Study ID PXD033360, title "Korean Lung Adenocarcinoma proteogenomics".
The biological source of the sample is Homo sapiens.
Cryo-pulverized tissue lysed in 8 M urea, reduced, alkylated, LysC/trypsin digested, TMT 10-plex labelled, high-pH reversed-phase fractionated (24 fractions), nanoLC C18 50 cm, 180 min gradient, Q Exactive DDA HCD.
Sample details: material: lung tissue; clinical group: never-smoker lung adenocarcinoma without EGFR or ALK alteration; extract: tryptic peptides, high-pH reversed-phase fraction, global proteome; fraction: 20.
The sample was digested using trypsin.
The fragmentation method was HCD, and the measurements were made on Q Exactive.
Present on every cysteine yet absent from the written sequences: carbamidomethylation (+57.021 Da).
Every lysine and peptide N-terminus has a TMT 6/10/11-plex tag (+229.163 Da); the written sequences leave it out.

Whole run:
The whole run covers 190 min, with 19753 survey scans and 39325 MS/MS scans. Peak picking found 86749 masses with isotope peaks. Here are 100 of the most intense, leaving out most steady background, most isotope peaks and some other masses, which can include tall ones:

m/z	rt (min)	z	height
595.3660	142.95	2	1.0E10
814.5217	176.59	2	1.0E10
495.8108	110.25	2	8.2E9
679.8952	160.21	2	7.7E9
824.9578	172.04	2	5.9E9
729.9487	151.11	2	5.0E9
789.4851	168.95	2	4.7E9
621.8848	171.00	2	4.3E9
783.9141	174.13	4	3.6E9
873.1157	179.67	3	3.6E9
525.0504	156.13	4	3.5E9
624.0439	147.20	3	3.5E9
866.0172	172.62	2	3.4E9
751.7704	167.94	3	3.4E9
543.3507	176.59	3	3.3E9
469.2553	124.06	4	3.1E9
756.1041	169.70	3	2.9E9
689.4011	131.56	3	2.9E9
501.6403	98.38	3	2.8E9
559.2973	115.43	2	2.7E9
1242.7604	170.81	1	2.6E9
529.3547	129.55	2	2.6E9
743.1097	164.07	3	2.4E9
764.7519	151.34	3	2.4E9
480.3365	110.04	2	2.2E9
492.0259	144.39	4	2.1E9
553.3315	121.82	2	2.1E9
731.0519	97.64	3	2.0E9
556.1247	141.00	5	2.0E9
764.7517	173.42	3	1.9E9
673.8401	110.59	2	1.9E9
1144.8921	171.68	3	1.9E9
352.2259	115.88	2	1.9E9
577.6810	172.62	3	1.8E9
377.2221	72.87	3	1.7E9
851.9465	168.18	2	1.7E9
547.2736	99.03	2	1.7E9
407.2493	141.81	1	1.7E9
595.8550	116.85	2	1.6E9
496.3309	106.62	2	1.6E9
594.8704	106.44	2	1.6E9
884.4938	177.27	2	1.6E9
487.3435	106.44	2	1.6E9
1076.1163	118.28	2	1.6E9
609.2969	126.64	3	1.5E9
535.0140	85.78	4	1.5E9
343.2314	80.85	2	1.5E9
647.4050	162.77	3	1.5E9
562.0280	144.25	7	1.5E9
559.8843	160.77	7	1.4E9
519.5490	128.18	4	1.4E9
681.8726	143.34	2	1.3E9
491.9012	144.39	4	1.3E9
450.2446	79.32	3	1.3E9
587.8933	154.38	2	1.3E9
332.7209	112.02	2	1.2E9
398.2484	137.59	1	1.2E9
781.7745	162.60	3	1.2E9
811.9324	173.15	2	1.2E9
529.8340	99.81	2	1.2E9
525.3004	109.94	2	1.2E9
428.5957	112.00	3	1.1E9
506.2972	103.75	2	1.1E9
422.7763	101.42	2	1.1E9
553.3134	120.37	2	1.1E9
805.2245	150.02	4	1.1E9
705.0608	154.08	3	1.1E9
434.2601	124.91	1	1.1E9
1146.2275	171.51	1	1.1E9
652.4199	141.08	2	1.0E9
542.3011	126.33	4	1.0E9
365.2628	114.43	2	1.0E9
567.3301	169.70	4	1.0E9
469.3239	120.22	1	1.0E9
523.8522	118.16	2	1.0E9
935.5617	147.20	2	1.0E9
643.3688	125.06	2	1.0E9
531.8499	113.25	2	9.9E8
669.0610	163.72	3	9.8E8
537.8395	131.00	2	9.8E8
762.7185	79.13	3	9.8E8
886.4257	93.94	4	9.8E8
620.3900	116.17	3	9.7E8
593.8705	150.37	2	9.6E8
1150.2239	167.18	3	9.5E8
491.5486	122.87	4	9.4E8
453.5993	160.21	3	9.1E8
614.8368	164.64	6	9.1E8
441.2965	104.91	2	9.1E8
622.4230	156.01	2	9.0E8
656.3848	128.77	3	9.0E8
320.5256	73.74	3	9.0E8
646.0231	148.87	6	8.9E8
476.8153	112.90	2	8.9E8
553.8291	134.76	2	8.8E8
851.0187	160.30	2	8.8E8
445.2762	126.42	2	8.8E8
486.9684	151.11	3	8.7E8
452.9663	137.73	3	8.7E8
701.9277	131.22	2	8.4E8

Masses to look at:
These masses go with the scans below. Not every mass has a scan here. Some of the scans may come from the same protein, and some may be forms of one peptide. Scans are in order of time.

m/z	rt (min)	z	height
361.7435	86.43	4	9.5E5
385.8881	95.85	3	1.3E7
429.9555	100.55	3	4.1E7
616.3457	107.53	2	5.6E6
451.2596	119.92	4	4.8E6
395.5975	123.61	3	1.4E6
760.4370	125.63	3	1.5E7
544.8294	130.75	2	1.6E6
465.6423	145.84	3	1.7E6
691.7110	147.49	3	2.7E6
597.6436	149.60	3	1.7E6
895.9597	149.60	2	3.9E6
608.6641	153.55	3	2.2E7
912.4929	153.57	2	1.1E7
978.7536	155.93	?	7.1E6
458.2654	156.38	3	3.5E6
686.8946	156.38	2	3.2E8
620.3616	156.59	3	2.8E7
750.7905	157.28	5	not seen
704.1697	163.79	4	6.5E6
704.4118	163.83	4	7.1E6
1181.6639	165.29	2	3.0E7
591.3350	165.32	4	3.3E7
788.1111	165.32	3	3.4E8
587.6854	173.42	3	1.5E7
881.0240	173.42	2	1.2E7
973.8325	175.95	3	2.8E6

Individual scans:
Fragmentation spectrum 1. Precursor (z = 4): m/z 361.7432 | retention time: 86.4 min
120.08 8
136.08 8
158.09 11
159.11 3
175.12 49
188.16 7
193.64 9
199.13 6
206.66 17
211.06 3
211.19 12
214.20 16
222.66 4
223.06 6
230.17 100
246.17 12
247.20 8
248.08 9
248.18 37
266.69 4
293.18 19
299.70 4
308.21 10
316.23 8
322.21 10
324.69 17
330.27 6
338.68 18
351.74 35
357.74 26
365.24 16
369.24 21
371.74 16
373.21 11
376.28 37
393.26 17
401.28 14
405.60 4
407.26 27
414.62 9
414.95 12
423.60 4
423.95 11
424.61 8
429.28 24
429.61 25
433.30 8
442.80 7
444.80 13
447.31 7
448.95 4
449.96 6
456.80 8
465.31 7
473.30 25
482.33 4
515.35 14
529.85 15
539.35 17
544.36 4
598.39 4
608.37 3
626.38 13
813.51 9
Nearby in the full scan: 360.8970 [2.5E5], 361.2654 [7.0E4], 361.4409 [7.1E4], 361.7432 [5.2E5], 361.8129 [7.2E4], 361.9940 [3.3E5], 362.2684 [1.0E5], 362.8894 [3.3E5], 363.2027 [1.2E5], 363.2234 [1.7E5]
Candidate sequences:
* RLGSVAVKR | 99%
Source protein: Periplakin (PPL, O60437)
Ions assigned: y1-17 = 158.09, y1 = 175.12, b1(2+) = 193.64, cleaved tag = 230.17, y2(2+) = 266.69, y3(2+) = 316.23, b4(2+) = 322.21, y4(2+) = 351.74, b5(2+) = 371.74, y5(2+) = 401.28, b6(2+) = 407.26, b8(3+) = 423.95, y6(2+) = 444.80, b7(2+) = 456.80, y7(2+) = 473.30, b2-17 = 482.33, y2-17 = 515.35, y8(2+) = 529.85, b3-17 = 539.35, b4-17 = 626.38, b6 = 813.51

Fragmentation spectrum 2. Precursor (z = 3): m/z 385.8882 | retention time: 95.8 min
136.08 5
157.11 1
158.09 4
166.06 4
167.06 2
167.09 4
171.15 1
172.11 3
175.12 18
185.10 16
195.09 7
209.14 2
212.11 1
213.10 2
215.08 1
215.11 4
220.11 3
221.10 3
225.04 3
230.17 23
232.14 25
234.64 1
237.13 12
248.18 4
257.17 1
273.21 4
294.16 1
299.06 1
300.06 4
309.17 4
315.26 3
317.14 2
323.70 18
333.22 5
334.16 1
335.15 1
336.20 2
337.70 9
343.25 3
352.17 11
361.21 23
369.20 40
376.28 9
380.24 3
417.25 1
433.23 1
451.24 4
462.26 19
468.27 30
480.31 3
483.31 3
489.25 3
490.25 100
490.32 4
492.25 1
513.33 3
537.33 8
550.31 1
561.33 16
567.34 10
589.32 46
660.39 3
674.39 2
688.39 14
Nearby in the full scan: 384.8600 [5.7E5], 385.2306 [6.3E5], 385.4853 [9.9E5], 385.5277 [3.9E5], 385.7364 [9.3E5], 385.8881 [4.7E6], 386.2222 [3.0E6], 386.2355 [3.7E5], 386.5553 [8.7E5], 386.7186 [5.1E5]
Candidate sequences:
* MEVVVHGR | 99%
Source protein: Gamma-interferon-inducible protein 16 (IFI16, Q16666)
Ions assigned: y1-18 = 157.11, y1-17 = 158.09, internal HG-28 = 167.09, y1 = 175.12, y3(2+) = 185.10, internal HG = 195.09, internal VH-28 = 209.14, y2-17 = 215.11, cleaved tag = 230.17, y2 = 232.14, y4(2+) = 234.64, internal VH = 237.13, internal VHG = 294.16, a1 = 333.22, internal VVH = 336.20, y3-17 = 352.17, b1 = 361.21, y3 = 369.20, y4-17 = 451.24, a2 = 462.26, y4 = 468.27, b2 = 490.25, y5-17 = 550.31, a3 = 561.33, y5 = 567.34, b3 = 589.32, a4 = 660.39, b4 = 688.39

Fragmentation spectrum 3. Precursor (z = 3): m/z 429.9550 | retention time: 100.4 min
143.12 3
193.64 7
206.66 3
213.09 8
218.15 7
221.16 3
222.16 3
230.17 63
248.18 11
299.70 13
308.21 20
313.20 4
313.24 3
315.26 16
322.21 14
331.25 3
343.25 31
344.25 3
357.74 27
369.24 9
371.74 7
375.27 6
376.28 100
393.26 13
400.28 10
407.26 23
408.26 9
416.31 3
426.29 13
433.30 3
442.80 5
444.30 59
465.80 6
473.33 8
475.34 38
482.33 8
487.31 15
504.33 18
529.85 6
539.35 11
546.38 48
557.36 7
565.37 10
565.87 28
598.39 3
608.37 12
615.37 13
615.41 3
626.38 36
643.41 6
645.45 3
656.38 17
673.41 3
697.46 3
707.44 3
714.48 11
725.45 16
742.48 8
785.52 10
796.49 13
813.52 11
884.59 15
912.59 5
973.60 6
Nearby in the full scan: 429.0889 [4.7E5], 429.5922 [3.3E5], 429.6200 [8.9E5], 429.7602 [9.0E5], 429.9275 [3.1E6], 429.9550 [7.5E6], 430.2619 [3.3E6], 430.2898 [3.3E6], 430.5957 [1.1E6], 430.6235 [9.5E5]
Relative to scan 1, this peptide measures about 156.10 Da lighter. Recurring here: that scan's b1(2+), b4(2+), b5(2+), b6 and b6(2+).
Candidate sequences:
* RLGSVAVK | 99%
Source protein: Periplakin (PPL, O60437)
Ions assigned: b1(2+) = 193.64, cleaved tag = 230.17, b4-18(2+) = 313.20, b4(2+) = 322.21, b5(2+) = 371.74, y1 = 376.28, b6(2+) = 407.26, y7-18(2+) = 442.80, y2 = 475.34, b2-17 = 482.33, b3-17 = 539.35, y3 = 546.38, a4 = 615.41, b4-17 = 626.38, b4 = 643.41, y4 = 645.45, a5 = 714.48, b5-17 = 725.45, b5 = 742.48, a6 = 785.52, b6-17 = 796.49, b6 = 813.52, a7 = 884.59, b7 = 912.59

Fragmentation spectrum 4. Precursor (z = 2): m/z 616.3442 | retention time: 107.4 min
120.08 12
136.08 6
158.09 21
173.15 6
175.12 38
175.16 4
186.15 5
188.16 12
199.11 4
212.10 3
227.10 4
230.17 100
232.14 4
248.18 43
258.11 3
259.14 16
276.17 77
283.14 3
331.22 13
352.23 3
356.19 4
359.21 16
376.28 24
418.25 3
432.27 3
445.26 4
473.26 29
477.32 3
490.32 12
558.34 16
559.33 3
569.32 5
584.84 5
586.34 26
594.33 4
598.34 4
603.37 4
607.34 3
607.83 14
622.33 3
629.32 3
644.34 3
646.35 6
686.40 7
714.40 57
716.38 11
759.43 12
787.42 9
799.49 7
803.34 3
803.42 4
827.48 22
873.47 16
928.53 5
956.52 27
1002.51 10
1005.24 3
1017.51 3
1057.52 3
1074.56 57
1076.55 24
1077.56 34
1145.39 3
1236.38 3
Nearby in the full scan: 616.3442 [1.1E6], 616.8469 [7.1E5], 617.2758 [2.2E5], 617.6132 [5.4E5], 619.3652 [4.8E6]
Candidate sequences:
* Q[Deamidated]NLQLETR | 99%
Source protein: Periplakin (PPL, O60437)
Ions assigned: y1-17 = 158.09, y1 = 175.12, cleaved tag = 230.17, y2-17 = 259.14, y2 = 276.17, a1 = 331.22, internal NLQ = 356.19, b1 = 359.21, a2 = 445.26, b2 = 473.26, a3 = 558.34, b3 = 586.34, parent-18(2+) = 607.34, parent-17(2+) = 607.83, y5-17 = 629.32, y5 = 646.35, a4 = 686.40, b4 = 714.40, y6 = 759.43, a5 = 799.49, b5 = 827.48, y7 = 873.47, a6 = 928.53, b6 = 956.52

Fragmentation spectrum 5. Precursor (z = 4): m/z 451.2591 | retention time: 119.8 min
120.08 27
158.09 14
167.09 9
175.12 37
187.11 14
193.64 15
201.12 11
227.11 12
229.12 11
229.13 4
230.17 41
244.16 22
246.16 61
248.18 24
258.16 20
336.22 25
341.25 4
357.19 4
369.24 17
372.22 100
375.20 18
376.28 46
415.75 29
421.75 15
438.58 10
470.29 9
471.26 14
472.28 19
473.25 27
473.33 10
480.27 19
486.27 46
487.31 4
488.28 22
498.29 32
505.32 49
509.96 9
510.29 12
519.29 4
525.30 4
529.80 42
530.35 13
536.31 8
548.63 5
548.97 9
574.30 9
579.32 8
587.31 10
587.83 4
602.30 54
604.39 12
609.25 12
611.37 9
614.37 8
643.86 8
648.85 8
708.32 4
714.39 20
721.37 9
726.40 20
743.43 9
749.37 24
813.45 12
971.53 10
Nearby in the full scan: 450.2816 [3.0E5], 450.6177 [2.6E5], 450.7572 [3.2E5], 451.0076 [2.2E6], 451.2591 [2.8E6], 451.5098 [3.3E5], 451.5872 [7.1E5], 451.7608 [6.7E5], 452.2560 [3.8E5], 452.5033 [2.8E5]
Candidate sequences:
* RELDVEVSRLEAR via the M+1 peak | 99%
Source protein: Periplakin (PPL, O60437)
Ions assigned: y1-17 = 158.09, y1 = 175.12, internal VS = 187.11, b1(2+) = 193.64, internal LD-28 = 201.12, internal LD = 229.12, y2-17 = 229.13, cleaved tag = 230.17, y2 = 246.16, b2(2+) = 258.16, y3-18 = 357.19, b4(2+) = 372.22, y3 = 375.20, y7(2+) = 415.75, b5(2+) = 421.75, b9(3+) = 438.58, y4-17 = 471.26, y8(2+) = 480.27, b6(2+) = 486.27, y4 = 488.28, b2-17 = 498.29, b11(3+) = 519.29, y9(2+) = 529.80, b8(2+) = 579.32, y10(2+) = 587.31, b3-17 = 611.37, y11(2+) = 643.86, b9-17(2+) = 648.85, y6-17 = 714.39, b4-17 = 726.40, b4 = 743.43, y7-17 = 813.45, b6 = 971.53

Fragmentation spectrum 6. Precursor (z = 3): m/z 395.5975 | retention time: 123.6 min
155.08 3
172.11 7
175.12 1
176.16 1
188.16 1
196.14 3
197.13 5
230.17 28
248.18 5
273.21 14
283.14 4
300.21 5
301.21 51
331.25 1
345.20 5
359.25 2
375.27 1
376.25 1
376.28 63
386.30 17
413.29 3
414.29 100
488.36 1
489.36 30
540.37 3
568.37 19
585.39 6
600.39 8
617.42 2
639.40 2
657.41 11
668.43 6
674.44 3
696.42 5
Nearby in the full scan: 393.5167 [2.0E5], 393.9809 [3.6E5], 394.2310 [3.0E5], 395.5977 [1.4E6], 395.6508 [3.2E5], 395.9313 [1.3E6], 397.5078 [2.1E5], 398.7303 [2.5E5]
Candidate sequences:
* ALPGQLK | 99%
Source protein: Glutathione S-transferase P (GSTP1, P09211)
Ions assigned: internal PG = 155.08, cleaved tag = 230.17, a1 = 273.21, internal PGQ = 283.14, b1 = 301.21, y1-17 = 359.25, y1 = 376.28, a2 = 386.30, b2 = 414.29, y2 = 489.36, a4 = 540.37, b4 = 568.37, y3-17 = 600.39, y3 = 617.42, y4-17 = 657.41, a5 = 668.43, y4 = 674.44, b5 = 696.42

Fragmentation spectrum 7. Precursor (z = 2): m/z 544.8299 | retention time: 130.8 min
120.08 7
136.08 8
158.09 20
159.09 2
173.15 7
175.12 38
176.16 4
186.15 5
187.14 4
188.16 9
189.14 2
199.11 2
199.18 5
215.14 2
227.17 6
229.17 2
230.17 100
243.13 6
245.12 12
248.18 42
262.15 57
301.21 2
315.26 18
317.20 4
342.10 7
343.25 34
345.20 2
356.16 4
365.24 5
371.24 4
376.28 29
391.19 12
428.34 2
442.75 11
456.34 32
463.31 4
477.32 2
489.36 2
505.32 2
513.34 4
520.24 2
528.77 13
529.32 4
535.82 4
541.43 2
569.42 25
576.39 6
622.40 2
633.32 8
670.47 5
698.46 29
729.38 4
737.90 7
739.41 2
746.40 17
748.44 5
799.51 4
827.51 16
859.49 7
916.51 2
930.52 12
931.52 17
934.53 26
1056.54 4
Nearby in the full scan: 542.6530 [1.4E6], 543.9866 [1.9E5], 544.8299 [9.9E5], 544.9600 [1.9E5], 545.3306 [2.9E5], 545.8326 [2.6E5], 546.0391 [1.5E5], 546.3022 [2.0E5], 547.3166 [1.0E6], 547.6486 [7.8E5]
Candidate sequences:
* ILLEESR | 50%
* LLLEESR | 50%
Mass alone cannot separate the I and L versions.
Source protein: BRD4-interacting chromatin-remodeling complex-associated protein (BICRA, Q9NZM4) (or a close relative)
Ions assigned (best match): y1-17 = 158.09, y1 = 175.12, internal LL-28 = 199.18, internal LE-28 = 215.14, internal LL = 227.17, cleaved tag = 230.17, internal LE = 243.13, y2-17 = 245.12, y2 = 262.15, a1 = 315.26, b1 = 343.25, y3 = 391.19, a2 = 428.34, b2 = 456.34, y4 = 520.24, parent-18(2+) = 535.82, a3 = 541.43, b3 = 569.42, y5 = 633.32, a4 = 670.47, b4 = 698.46, y6-17 = 729.38, y6 = 746.40, a5 = 799.51, b5 = 827.51

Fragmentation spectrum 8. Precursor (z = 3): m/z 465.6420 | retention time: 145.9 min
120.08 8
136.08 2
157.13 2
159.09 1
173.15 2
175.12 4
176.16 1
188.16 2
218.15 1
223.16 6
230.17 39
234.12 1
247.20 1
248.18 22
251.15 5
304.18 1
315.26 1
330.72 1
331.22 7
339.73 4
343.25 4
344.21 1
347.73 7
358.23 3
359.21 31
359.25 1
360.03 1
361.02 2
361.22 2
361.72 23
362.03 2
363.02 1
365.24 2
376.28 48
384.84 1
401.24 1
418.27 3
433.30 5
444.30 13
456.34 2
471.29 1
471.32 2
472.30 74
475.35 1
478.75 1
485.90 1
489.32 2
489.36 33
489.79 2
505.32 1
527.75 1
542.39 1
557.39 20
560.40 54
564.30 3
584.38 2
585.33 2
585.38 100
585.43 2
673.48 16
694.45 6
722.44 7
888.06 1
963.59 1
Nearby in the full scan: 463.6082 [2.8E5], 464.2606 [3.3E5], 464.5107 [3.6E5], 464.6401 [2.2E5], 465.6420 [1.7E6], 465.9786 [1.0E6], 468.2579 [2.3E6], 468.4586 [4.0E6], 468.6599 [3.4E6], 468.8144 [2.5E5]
Candidate sequences:
* ELIHLALK | 99%
Source protein: GPI ethanolamine phosphate transferase 1 (PIGN, O95427)
Ions assigned: internal IH-28 = 223.16, cleaved tag = 230.17, internal IH = 251.15, a1 = 331.22, b1 = 359.21, y1-17 = 359.25, b4(2+) = 361.72, y1 = 376.28, b5(2+) = 418.27, a2 = 444.30, b2 = 472.30, y2 = 489.36, y3-18 = 542.39, a3 = 557.39, y3 = 560.40, b3 = 585.38, y4 = 673.48, a4 = 694.45, b4 = 722.44

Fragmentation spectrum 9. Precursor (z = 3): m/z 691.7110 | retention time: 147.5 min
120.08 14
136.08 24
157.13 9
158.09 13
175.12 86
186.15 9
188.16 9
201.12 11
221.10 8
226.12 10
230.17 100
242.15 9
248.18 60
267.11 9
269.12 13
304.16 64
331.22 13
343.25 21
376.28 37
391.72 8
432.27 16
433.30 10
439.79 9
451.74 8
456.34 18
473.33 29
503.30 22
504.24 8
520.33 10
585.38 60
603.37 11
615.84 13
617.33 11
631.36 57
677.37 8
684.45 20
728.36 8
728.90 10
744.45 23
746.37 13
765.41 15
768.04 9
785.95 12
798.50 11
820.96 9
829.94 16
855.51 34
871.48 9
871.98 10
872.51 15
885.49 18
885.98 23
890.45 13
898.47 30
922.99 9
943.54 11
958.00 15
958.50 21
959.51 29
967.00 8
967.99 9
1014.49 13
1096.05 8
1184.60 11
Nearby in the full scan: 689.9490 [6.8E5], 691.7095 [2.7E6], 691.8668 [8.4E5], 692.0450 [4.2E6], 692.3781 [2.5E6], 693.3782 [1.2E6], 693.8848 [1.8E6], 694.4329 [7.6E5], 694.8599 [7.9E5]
Candidate sequences:
* TTAQLQAVERELAEER | 99%
Source protein: Protein WWC3 (WWC3, Q9ULE0)
Ions assigned: y1-17 = 158.09, y1 = 175.12, cleaved tag = 230.17, y2 = 304.16, b1 = 331.22, b2 = 432.27, y7(2+) = 451.74, b3 = 503.30, y4 = 504.24, a4 = 603.37, y5 = 617.33, b4 = 631.36, y6-18 = 728.36, b11(2+) = 728.90, b5 = 744.45, y6 = 746.37, b13(2+) = 820.96, b6 = 872.51, b14(2+) = 885.49, b7 = 943.54, y8-17 = 1014.49, y10-17 = 1184.60

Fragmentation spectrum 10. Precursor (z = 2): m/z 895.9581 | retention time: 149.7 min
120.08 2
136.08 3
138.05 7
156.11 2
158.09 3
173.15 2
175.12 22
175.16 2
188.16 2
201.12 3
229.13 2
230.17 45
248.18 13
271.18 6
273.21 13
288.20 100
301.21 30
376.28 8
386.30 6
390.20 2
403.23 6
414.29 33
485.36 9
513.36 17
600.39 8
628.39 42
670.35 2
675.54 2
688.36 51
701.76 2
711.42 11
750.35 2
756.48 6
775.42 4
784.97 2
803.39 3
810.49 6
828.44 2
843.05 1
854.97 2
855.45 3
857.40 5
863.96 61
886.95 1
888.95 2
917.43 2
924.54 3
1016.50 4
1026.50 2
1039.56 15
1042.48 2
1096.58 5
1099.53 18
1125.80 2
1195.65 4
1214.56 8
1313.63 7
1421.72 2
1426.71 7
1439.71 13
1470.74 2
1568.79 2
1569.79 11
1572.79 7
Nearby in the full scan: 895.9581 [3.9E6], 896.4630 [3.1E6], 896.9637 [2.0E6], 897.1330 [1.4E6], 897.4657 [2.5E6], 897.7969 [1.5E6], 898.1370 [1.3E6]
Candidate sequences:
* ALVDM[Oxidation]VNDGVEDLR | 99%
Source protein: Glutathione S-transferase P (GSTP1, P09211)
Ions assigned: y1-17 = 158.09, y1 = 175.12, cleaved tag = 230.17, y2-17 = 271.18, a1 = 273.21, y2 = 288.20, b1 = 301.21, a2 = 386.30, y3 = 403.23, b2 = 414.29, a3 = 485.36, b3 = 513.36, a4 = 600.39, b4 = 628.39, y6-18 = 670.35, y6 = 688.36, b5-64 = 711.42, b5 = 775.42, y7 = 803.39, b6-64 = 810.49, parent-64(2+) = 863.96, y8 = 917.43, b7-64 = 924.54, y9 = 1016.50, b8-64 = 1039.56, b9-64 = 1096.58, y10-64 = 1099.53, b10-64 = 1195.65, y11-64 = 1214.56, y12-64 = 1313.63, y13-64 = 1426.71, b12-64 = 1439.71

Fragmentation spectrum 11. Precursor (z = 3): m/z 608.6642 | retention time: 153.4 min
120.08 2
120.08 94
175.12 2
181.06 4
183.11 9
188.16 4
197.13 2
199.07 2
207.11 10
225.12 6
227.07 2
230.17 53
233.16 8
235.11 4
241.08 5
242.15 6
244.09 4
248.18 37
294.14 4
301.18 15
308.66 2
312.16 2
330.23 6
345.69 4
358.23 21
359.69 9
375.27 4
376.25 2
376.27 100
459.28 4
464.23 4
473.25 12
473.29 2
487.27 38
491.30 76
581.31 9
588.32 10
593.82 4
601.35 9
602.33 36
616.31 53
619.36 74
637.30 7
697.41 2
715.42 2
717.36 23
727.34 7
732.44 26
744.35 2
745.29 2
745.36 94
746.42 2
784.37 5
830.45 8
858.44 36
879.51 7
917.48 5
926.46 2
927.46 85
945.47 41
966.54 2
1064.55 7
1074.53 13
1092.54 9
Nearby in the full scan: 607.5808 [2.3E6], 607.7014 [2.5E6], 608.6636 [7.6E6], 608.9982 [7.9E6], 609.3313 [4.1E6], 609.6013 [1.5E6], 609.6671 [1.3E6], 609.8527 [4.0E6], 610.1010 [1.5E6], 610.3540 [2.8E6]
Candidate sequences:
* QEEELSFLQDK | 99%
Source protein: Periplakin (PPL, O60437)
Ions assigned: immonium F = 120.08, internal SF-28 = 207.11, cleaved tag = 230.17, internal SF = 235.11, internal LQ = 242.15, internal QD = 244.09, y3-18(2+) = 301.18, a1 = 330.23, b1 = 358.23, y1 = 376.27, a2 = 459.28, y2-18 = 473.29, b2 = 487.27, y2 = 491.30, a3 = 588.32, y3-18 = 601.35, y3-17 = 602.33, b3 = 616.31, y3 = 619.36, y4-17 = 715.42, a4 = 717.36, b4-18 = 727.34, y4 = 732.44, b4 = 745.36, a5 = 830.45, b5 = 858.44, y5 = 879.51, a6 = 917.48, b6-18 = 927.46, b6 = 945.47, y6 = 966.54, a7 = 1064.55, b7-18 = 1074.53, b7 = 1092.54

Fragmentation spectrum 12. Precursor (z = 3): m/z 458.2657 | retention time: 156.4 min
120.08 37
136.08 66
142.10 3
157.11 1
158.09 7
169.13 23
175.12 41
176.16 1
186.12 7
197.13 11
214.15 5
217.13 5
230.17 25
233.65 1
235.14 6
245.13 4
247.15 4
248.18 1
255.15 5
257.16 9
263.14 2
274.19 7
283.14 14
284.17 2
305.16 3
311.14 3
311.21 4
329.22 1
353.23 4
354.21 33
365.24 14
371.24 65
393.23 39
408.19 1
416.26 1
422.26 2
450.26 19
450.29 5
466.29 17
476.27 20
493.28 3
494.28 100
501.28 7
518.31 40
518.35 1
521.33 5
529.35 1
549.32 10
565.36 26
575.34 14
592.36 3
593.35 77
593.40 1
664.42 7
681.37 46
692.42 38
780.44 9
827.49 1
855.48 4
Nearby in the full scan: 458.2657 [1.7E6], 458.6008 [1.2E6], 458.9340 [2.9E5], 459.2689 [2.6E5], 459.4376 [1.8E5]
Candidate sequences:
* YTVVYFPVR | 99%
Source protein: Glutathione S-transferase P (GSTP1, P09211)
Ions assigned: immonium F = 120.08, immonium Y = 136.08, y1-18 = 157.11, y1-17 = 158.09, internal PV-28 = 169.13, y1 = 175.12, y3(2+) = 186.12, internal PV = 197.13, internal FP-28 = 217.13, cleaved tag = 230.17, internal VY-28 = 235.14, internal FP = 245.13, y2-17 = 257.16, internal VY = 263.14, y2 = 274.19, internal YF-28 = 283.14, internal YF = 311.14, y3-18 = 353.23, y3-17 = 354.21, a1 = 365.24, y3 = 371.24, b1 = 393.23, internal YFP = 408.19, a2 = 466.29, b2-18 = 476.27, b2 = 494.28, y4-17 = 501.28, y4 = 518.31, a3 = 565.36, b3-18 = 575.34, b3 = 593.35, a4 = 664.42, y5 = 681.37, b4 = 692.42, y6 = 780.44, a5 = 827.49, b5 = 855.48

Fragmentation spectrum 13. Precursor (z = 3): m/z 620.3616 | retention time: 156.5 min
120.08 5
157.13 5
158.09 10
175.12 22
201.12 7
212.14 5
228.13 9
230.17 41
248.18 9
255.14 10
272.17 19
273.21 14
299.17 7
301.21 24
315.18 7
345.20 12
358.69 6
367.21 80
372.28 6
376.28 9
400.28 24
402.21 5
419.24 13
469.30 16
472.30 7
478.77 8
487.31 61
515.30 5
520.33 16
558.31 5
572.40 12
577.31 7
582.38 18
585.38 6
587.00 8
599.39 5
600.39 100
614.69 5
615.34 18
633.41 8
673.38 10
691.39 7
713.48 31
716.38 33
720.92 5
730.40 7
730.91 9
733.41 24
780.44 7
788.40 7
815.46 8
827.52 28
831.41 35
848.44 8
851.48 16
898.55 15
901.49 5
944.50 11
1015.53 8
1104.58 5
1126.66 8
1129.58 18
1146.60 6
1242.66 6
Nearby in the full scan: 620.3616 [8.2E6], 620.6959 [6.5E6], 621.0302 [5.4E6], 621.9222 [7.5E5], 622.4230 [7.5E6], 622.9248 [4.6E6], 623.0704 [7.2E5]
Candidate sequences:
* AVSLINAIDTGRFPR | 99%
Source protein: COMM domain-containing protein 10 (COMMD10, Q9Y6G5)
Ions assigned: immonium F = 120.08, y1-17 = 158.09, y1 = 175.12, internal SL = 201.12, internal IN = 228.13, cleaved tag = 230.17, y2-17 = 255.14, y2 = 272.17, a1 = 273.21, internal INA = 299.17, b1 = 301.21, internal TGR = 315.18, y6-17(2+) = 358.69, y6(2+) = 367.21, a2 = 372.28, b2 = 400.28, y3-17 = 402.21, y3 = 419.24, b3-18 = 469.30, b3 = 487.31, y4-17 = 558.31, a4 = 572.40, b4-18 = 582.38, b4 = 600.39, parent-17(3+) = 614.69, y5-17 = 615.34, b5 = 713.48, y6-17 = 716.38, b12(2+) = 720.92, y13(2+) = 730.40, y13(2+) isotope = 730.91, y6 = 733.41, b6 = 827.52, y7-17 = 831.41, y7 = 848.44, b7 = 898.55, y8-17 = 944.50, y9-17 = 1015.53, b9 = 1126.66, y10-17 = 1129.58, y10 = 1146.60, y11-17 = 1242.66

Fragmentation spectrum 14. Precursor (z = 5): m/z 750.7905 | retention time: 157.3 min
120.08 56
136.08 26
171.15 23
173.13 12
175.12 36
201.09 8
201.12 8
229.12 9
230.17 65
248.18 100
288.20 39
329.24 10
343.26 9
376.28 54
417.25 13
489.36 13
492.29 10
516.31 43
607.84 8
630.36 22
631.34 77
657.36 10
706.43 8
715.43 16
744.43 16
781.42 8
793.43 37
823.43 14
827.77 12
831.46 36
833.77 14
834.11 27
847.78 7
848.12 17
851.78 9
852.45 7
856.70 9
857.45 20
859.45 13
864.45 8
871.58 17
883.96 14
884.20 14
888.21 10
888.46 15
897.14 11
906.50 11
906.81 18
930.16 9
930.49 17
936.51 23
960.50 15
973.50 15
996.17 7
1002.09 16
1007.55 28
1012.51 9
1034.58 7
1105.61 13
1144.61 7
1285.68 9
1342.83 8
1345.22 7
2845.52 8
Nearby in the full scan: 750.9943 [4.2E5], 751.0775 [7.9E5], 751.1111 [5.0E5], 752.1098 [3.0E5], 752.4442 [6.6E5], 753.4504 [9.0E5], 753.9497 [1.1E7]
Candidate sequences:
* VVQQEVVRYEEEPGLRAEASAFAESIDVELR via the M+2 peak | 85%
* none of these | 15%
Source protein: Periplakin (PPL, O60437)
Ions assigned: immonium F = 120.08, immonium Y = 136.08, y1 = 175.12, cleaved tag = 230.17, y2 = 288.20, b1 = 329.24, y3 = 417.25, y4 = 516.31, y5 = 631.34, y6 = 744.43, y7 = 831.46, b20(3+) = 833.77, b20(3+) isotope = 834.11, b21(3+) = 857.45, b12(2+) = 859.45, b23(3+) = 930.16, y17-17(2+) = 930.49, y8 = 960.50, b21(2+) = 1285.68

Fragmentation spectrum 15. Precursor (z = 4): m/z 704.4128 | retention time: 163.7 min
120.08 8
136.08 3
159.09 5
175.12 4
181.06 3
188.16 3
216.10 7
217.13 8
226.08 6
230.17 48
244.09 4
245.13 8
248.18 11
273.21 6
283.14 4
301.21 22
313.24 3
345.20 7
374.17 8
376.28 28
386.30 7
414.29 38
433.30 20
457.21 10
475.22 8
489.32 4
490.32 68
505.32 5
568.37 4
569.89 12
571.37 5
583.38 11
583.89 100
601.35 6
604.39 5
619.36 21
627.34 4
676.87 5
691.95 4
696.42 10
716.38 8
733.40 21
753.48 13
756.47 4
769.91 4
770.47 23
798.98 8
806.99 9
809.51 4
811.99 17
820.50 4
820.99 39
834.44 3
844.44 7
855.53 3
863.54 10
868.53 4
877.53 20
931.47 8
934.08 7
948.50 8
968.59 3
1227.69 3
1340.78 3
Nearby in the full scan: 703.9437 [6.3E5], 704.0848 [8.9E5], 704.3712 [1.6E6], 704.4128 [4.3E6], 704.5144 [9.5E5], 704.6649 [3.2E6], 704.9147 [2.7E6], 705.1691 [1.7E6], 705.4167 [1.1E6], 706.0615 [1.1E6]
Relative to scan 6, this peptide measures about 1629.85 Da heavier. The peaks in common include scan 6's b1, b2, b4, b5 and y1.
Candidate sequences:
* ALPGQLKPFETLLSQNQ[Deamidated]GGK | 98%
Source protein: Glutathione S-transferase P (GSTP1, P09211)
Ions assigned: immonium F = 120.08, internal SQ = 216.10, internal PF-28 = 217.13, cleaved tag = 230.17, internal NQ[Deamidated] = 244.09, internal PF = 245.13, a1 = 273.21, internal PGQ = 283.14, b1 = 301.21, internal PFE = 374.17, y1 = 376.28, a2 = 386.30, b2 = 414.29, y2 = 433.30, internal PFET = 475.22, y3 = 490.32, b4 = 568.37, b7(2+) = 583.89, y4-18 = 601.35, y4 = 619.36, b5 = 696.42, y5-17 = 716.38, y5 = 733.40, internal PGQLK = 753.48, b10(2+) = 770.47, b6 = 809.51, b11-18(2+) = 811.99, b11(2+) = 820.99, y6-17 = 844.44, b12-18(2+) = 868.53, b12(2+) = 877.53, y7-17 = 931.47, b13(2+) = 934.08, y7 = 948.50, b14-18(2+) = 968.59

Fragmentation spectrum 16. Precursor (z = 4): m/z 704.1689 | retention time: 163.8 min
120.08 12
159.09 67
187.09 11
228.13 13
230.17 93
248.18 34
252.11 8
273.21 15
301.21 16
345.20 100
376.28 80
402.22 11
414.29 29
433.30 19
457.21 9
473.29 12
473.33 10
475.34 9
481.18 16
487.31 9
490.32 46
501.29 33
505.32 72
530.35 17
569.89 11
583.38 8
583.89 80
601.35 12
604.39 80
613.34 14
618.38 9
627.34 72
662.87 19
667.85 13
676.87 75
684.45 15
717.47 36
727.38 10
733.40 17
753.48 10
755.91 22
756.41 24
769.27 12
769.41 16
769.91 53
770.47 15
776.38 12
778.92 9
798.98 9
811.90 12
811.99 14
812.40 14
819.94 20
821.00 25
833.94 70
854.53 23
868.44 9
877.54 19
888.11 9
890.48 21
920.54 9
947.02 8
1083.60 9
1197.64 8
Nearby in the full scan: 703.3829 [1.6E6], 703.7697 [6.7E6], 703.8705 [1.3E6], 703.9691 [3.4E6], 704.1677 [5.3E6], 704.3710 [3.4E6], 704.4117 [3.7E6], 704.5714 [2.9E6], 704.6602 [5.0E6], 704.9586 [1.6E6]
Compared with scan 15, this peptide measures about 0.98 Da lighter. Shared peaks include scan 15's b1, b2, b7(2+), b10(2+), b11(2+), y1, y2 and y3. Moved by the same mass: scan 15's y4 to 618.38.
Candidate sequences:
* ALPGQLKPFETLLSQNQGGK | 99%
Source protein: Glutathione S-transferase P (GSTP1, P09211)
Ions assigned: immonium F = 120.08, cleaved tag = 230.17, a1 = 273.21, b1 = 301.21, y1 = 376.28, b2 = 414.29, y2 = 433.30, y3-17 = 473.29, y3 = 490.32, b7(2+) = 583.89, y4-17 = 601.35, y4 = 618.38, internal PGQLK = 753.48, b10(2+) = 770.47, b11-18(2+) = 811.99, b11(2+) = 821.00

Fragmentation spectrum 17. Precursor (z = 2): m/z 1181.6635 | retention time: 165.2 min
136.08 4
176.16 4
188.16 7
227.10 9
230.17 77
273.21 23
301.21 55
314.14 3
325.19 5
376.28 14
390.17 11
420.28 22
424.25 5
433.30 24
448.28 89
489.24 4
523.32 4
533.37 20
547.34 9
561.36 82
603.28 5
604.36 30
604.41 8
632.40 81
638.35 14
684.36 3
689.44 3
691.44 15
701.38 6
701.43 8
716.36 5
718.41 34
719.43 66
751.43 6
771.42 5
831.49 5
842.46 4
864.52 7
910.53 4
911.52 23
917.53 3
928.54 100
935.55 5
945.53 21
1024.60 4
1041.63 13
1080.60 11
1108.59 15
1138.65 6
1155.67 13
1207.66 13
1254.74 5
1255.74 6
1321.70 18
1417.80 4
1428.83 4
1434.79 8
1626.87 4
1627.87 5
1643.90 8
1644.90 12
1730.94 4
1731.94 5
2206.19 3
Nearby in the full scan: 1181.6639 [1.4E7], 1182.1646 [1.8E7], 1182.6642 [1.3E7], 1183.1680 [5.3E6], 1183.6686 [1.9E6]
Candidate sequences:
* AFLASPEYVNLPINGNGK | 99%
Source protein: Glutathione S-transferase P (GSTP1, P09211)
Ions assigned: immonium Y = 136.08, internal PE = 227.10, cleaved tag = 230.17, a1 = 273.21, b1 = 301.21, internal SPE = 314.14, internal NLP = 325.19, y1 = 376.28, internal PEY = 390.17, a2 = 420.28, y2 = 433.30, b2 = 448.28, internal PEYV = 489.24, a3 = 533.37, y3 = 547.34, b3 = 561.36, internal PEYVN = 603.28, y4 = 604.36, a4 = 604.41, b4 = 632.40, a5 = 691.44, y5-17 = 701.38, internal PEYVNL = 716.36, y5 = 718.41, b5 = 719.43, y6 = 831.49, y7-17 = 911.52, a7 = 917.53, y7 = 928.54, b7 = 945.53, y8-17 = 1024.60, y8 = 1041.63, a8 = 1080.60, b8 = 1108.59, y9-17 = 1138.65, y9 = 1155.67, b9 = 1207.66, y10 = 1254.74, y10 isotope = 1255.74, b10 = 1321.70, y11 = 1417.80, b11 = 1434.79, y13-17 = 1626.87, y13-17 isotope = 1627.87, y13 = 1643.90, y13 isotope = 1644.90, y14 = 1730.94, y14 isotope = 1731.94

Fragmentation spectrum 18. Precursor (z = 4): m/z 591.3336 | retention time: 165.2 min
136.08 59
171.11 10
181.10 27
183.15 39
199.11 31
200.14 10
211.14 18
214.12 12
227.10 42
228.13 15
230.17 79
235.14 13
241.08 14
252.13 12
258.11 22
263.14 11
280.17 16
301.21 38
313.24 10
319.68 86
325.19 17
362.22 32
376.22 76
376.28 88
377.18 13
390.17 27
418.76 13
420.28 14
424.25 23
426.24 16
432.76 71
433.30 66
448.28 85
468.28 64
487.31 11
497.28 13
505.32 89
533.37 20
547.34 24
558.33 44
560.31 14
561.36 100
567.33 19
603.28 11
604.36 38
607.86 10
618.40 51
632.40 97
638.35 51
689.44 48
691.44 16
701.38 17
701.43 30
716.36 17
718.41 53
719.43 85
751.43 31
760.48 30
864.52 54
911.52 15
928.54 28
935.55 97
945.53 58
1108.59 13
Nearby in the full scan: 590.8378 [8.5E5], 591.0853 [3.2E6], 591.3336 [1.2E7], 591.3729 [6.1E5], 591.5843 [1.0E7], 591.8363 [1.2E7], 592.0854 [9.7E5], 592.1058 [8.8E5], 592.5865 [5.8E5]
Same neutral mass as scan 17, at another charge and at about the same time. The peaks in common include scan 17's b7, b8, y1, y2, y3, y4, y5 and y7.
Candidate sequences:
* AFLASPEYVNLPINGNGK | 99%
Source protein: Glutathione S-transferase P (GSTP1, P09211)
Ions assigned: immonium Y = 136.08, cleaved tag = 230.17, b1 = 301.21, internal NLP = 325.19, y1 = 376.28, internal YVN = 377.18, internal PEY = 390.17, a2 = 420.28, y2 = 433.30, b2 = 448.28, a3 = 533.37, y3 = 547.34, b3 = 561.36, internal PEYVN = 603.28, y4 = 604.36, b4 = 632.40, a5 = 691.44, y5-17 = 701.38, internal PEYVNL = 716.36, y5 = 718.41, b5 = 719.43, y7-17 = 911.52, y7 = 928.54, b7 = 945.53, b8 = 1108.59

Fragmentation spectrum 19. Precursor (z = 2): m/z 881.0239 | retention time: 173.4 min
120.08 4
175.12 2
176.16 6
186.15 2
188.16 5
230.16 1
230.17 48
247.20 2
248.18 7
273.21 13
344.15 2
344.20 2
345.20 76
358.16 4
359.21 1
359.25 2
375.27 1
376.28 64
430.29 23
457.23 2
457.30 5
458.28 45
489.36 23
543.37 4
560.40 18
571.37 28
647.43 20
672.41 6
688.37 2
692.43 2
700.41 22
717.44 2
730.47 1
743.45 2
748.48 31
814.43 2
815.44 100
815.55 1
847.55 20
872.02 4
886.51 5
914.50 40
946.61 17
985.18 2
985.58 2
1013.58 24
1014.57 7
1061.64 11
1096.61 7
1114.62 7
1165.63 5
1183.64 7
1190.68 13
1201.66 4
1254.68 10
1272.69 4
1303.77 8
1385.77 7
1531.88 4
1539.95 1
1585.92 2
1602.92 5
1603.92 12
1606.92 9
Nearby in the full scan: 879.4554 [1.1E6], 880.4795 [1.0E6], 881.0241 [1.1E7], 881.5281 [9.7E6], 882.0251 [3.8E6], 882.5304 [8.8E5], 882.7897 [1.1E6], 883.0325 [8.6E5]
Candidate sequences:
* DILEDVVTSAIK | 99%
Source protein: Brefeldin A-inhibited guanine nucleotide-exchange protein 2 (ARFGEF2, Q9Y6D5)
Ions assigned: cleaved tag = 230.17, internal EDV = 344.15, b1 = 345.20, internal LED = 358.16, y1-17 = 359.25, y1 = 376.28, a2 = 430.29, internal LEDV = 457.23, b2 = 458.28, y2 = 489.36, a3 = 543.37, y3 = 560.40, b3 = 571.37, y4 = 647.43, a4 = 672.41, b4 = 700.41, y5-18 = 730.47, y5 = 748.48, b5 = 815.44, y6 = 847.55, parent-18(2+) = 872.02, a6 = 886.51, b6 = 914.50, y7 = 946.61, a7 = 985.58, b7 = 1013.58, y8 = 1061.64, b8-18 = 1096.61, b8 = 1114.62, b9-18 = 1183.64, y9 = 1190.68, b9 = 1201.66, b10-18 = 1254.68, b10 = 1272.69, y10 = 1303.77, b11 = 1385.77

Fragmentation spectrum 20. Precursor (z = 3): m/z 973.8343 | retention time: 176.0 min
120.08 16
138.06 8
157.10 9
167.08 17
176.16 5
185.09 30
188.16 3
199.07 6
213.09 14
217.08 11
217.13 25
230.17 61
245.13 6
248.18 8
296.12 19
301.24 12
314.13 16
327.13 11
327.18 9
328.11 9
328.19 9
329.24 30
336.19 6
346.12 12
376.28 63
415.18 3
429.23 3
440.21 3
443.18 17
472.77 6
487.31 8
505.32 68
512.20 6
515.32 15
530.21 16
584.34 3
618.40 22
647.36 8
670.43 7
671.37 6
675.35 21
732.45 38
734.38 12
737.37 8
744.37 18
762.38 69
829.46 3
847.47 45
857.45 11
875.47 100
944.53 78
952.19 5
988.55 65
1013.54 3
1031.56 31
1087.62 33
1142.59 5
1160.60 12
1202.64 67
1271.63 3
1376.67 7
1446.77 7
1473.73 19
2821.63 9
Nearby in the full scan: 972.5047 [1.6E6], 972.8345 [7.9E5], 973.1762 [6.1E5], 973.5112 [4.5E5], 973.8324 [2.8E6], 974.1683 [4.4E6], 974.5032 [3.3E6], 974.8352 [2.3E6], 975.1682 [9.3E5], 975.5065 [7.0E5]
Candidate sequences:
* VWCSIIVDPFPSEESPDNIEK | 99%
Source protein: Next to BRCA1 gene 1 protein (NBR1, Q14596)
Ions assigned: immonium F = 120.08, internal PS-28 = 157.10, internal PS-18 = 167.08, internal PS = 185.09, internal SE-18 = 199.07, internal DP = 213.09, internal SE = 217.08, internal PF-28 = 217.13, cleaved tag = 230.17, internal PF = 245.13, internal PSE-18 = 296.12, a1 = 301.24, internal PSE = 314.13, internal PDN = 327.13, internal SEE-18 = 328.11, internal IVD = 328.19, b1 = 329.24, internal SEE = 346.12, y1 = 376.28, internal PDNI = 440.21, internal PSEE = 443.18, y6(2+) = 472.77, y2-18 = 487.31, y2 = 505.32, b2 = 515.32, internal PSEES = 530.21, y3 = 618.40, a3 = 647.36, b3 = 675.35, y4 = 732.45, a4 = 734.38, y11(2+) = 737.37, b4-18 = 744.37, b4 = 762.38, y5-18 = 829.46, y5 = 847.47, b5-18 = 857.45, b5 = 875.47, y6 = 944.53, b6 = 988.55, y7-18 = 1013.54, y7 = 1031.56, b7 = 1087.62, y8-18 = 1142.59, y8 = 1160.60, b8 = 1202.64, y9-18 = 1271.63, y10 = 1376.67, b10 = 1446.77, y11 = 1473.73

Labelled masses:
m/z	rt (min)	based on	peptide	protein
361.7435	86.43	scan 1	RLGSVAVKR	PPL
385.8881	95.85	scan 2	MEVVVHGR	IFI16
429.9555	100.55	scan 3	RLGSVAVK	PPL
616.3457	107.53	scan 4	Q[Deamidated]NLQLETR	PPL
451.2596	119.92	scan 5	RELDVEVSRLEAR via the M+1 peak	PPL
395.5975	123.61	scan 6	ALPGQLK	GSTP1
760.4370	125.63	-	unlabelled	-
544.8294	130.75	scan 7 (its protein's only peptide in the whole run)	ILLEESR (I or L uncertain)	BICRA (or a close relative) (rests on one peptide)
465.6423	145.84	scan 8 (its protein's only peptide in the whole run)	ELIHLALK	PIGN (rests on one peptide)
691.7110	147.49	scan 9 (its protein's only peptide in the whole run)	TTAQLQAVERELAEER	WWC3 (rests on one peptide)
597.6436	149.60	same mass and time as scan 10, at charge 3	ALVDM[Oxidation]VNDGVEDLR	GSTP1
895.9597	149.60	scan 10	ALVDM[Oxidation]VNDGVEDLR	GSTP1
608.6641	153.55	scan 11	QEEELSFLQDK	PPL
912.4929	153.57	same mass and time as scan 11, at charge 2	QEEELSFLQDK	PPL
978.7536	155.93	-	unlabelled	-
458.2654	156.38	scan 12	YTVVYFPVR	GSTP1
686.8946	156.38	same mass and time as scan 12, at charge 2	YTVVYFPVR	GSTP1
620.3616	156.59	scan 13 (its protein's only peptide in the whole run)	AVSLINAIDTGRFPR	COMMD10 (rests on one peptide)
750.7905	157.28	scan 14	VVQQEVVRYEEEPGLRAEASAFAESIDVELR via the M+2 peak	PPL
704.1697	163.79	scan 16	ALPGQLKPFETLLSQNQGGK	GSTP1
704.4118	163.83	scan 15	ALPGQLKPFETLLSQNQ[Deamidated]GGK	GSTP1
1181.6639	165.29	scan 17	AFLASPEYVNLPINGNGK	GSTP1
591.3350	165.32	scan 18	AFLASPEYVNLPINGNGK	GSTP1
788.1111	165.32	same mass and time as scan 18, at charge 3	AFLASPEYVNLPINGNGK	GSTP1
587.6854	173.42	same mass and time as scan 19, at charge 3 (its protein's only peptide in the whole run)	DILEDVVTSAIK	ARFGEF2 (rests on one peptide)
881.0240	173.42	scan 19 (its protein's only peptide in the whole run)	DILEDVVTSAIK	ARFGEF2 (rests on one peptide)
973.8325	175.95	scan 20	VWCSIIVDPFPSEESPDNIEK	NBR1

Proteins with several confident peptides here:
- Scans 1, 3, 4, 5, 11 and 14: 6 peptides of Periplakin (PPL, O60437). These scans cover residues 1087-1097, 1350-1380, 1531-1543, 1573-1580 and 1639-1647 of its 1756 residues.
- Scans 6, 10, 12, 15, 16, 17 and 18: 5 peptides of Glutathione S-transferase P (GSTP1, P09211). These scans cover residues 4-12, 88-101, 122-141 and 192-209 of its 210 residues.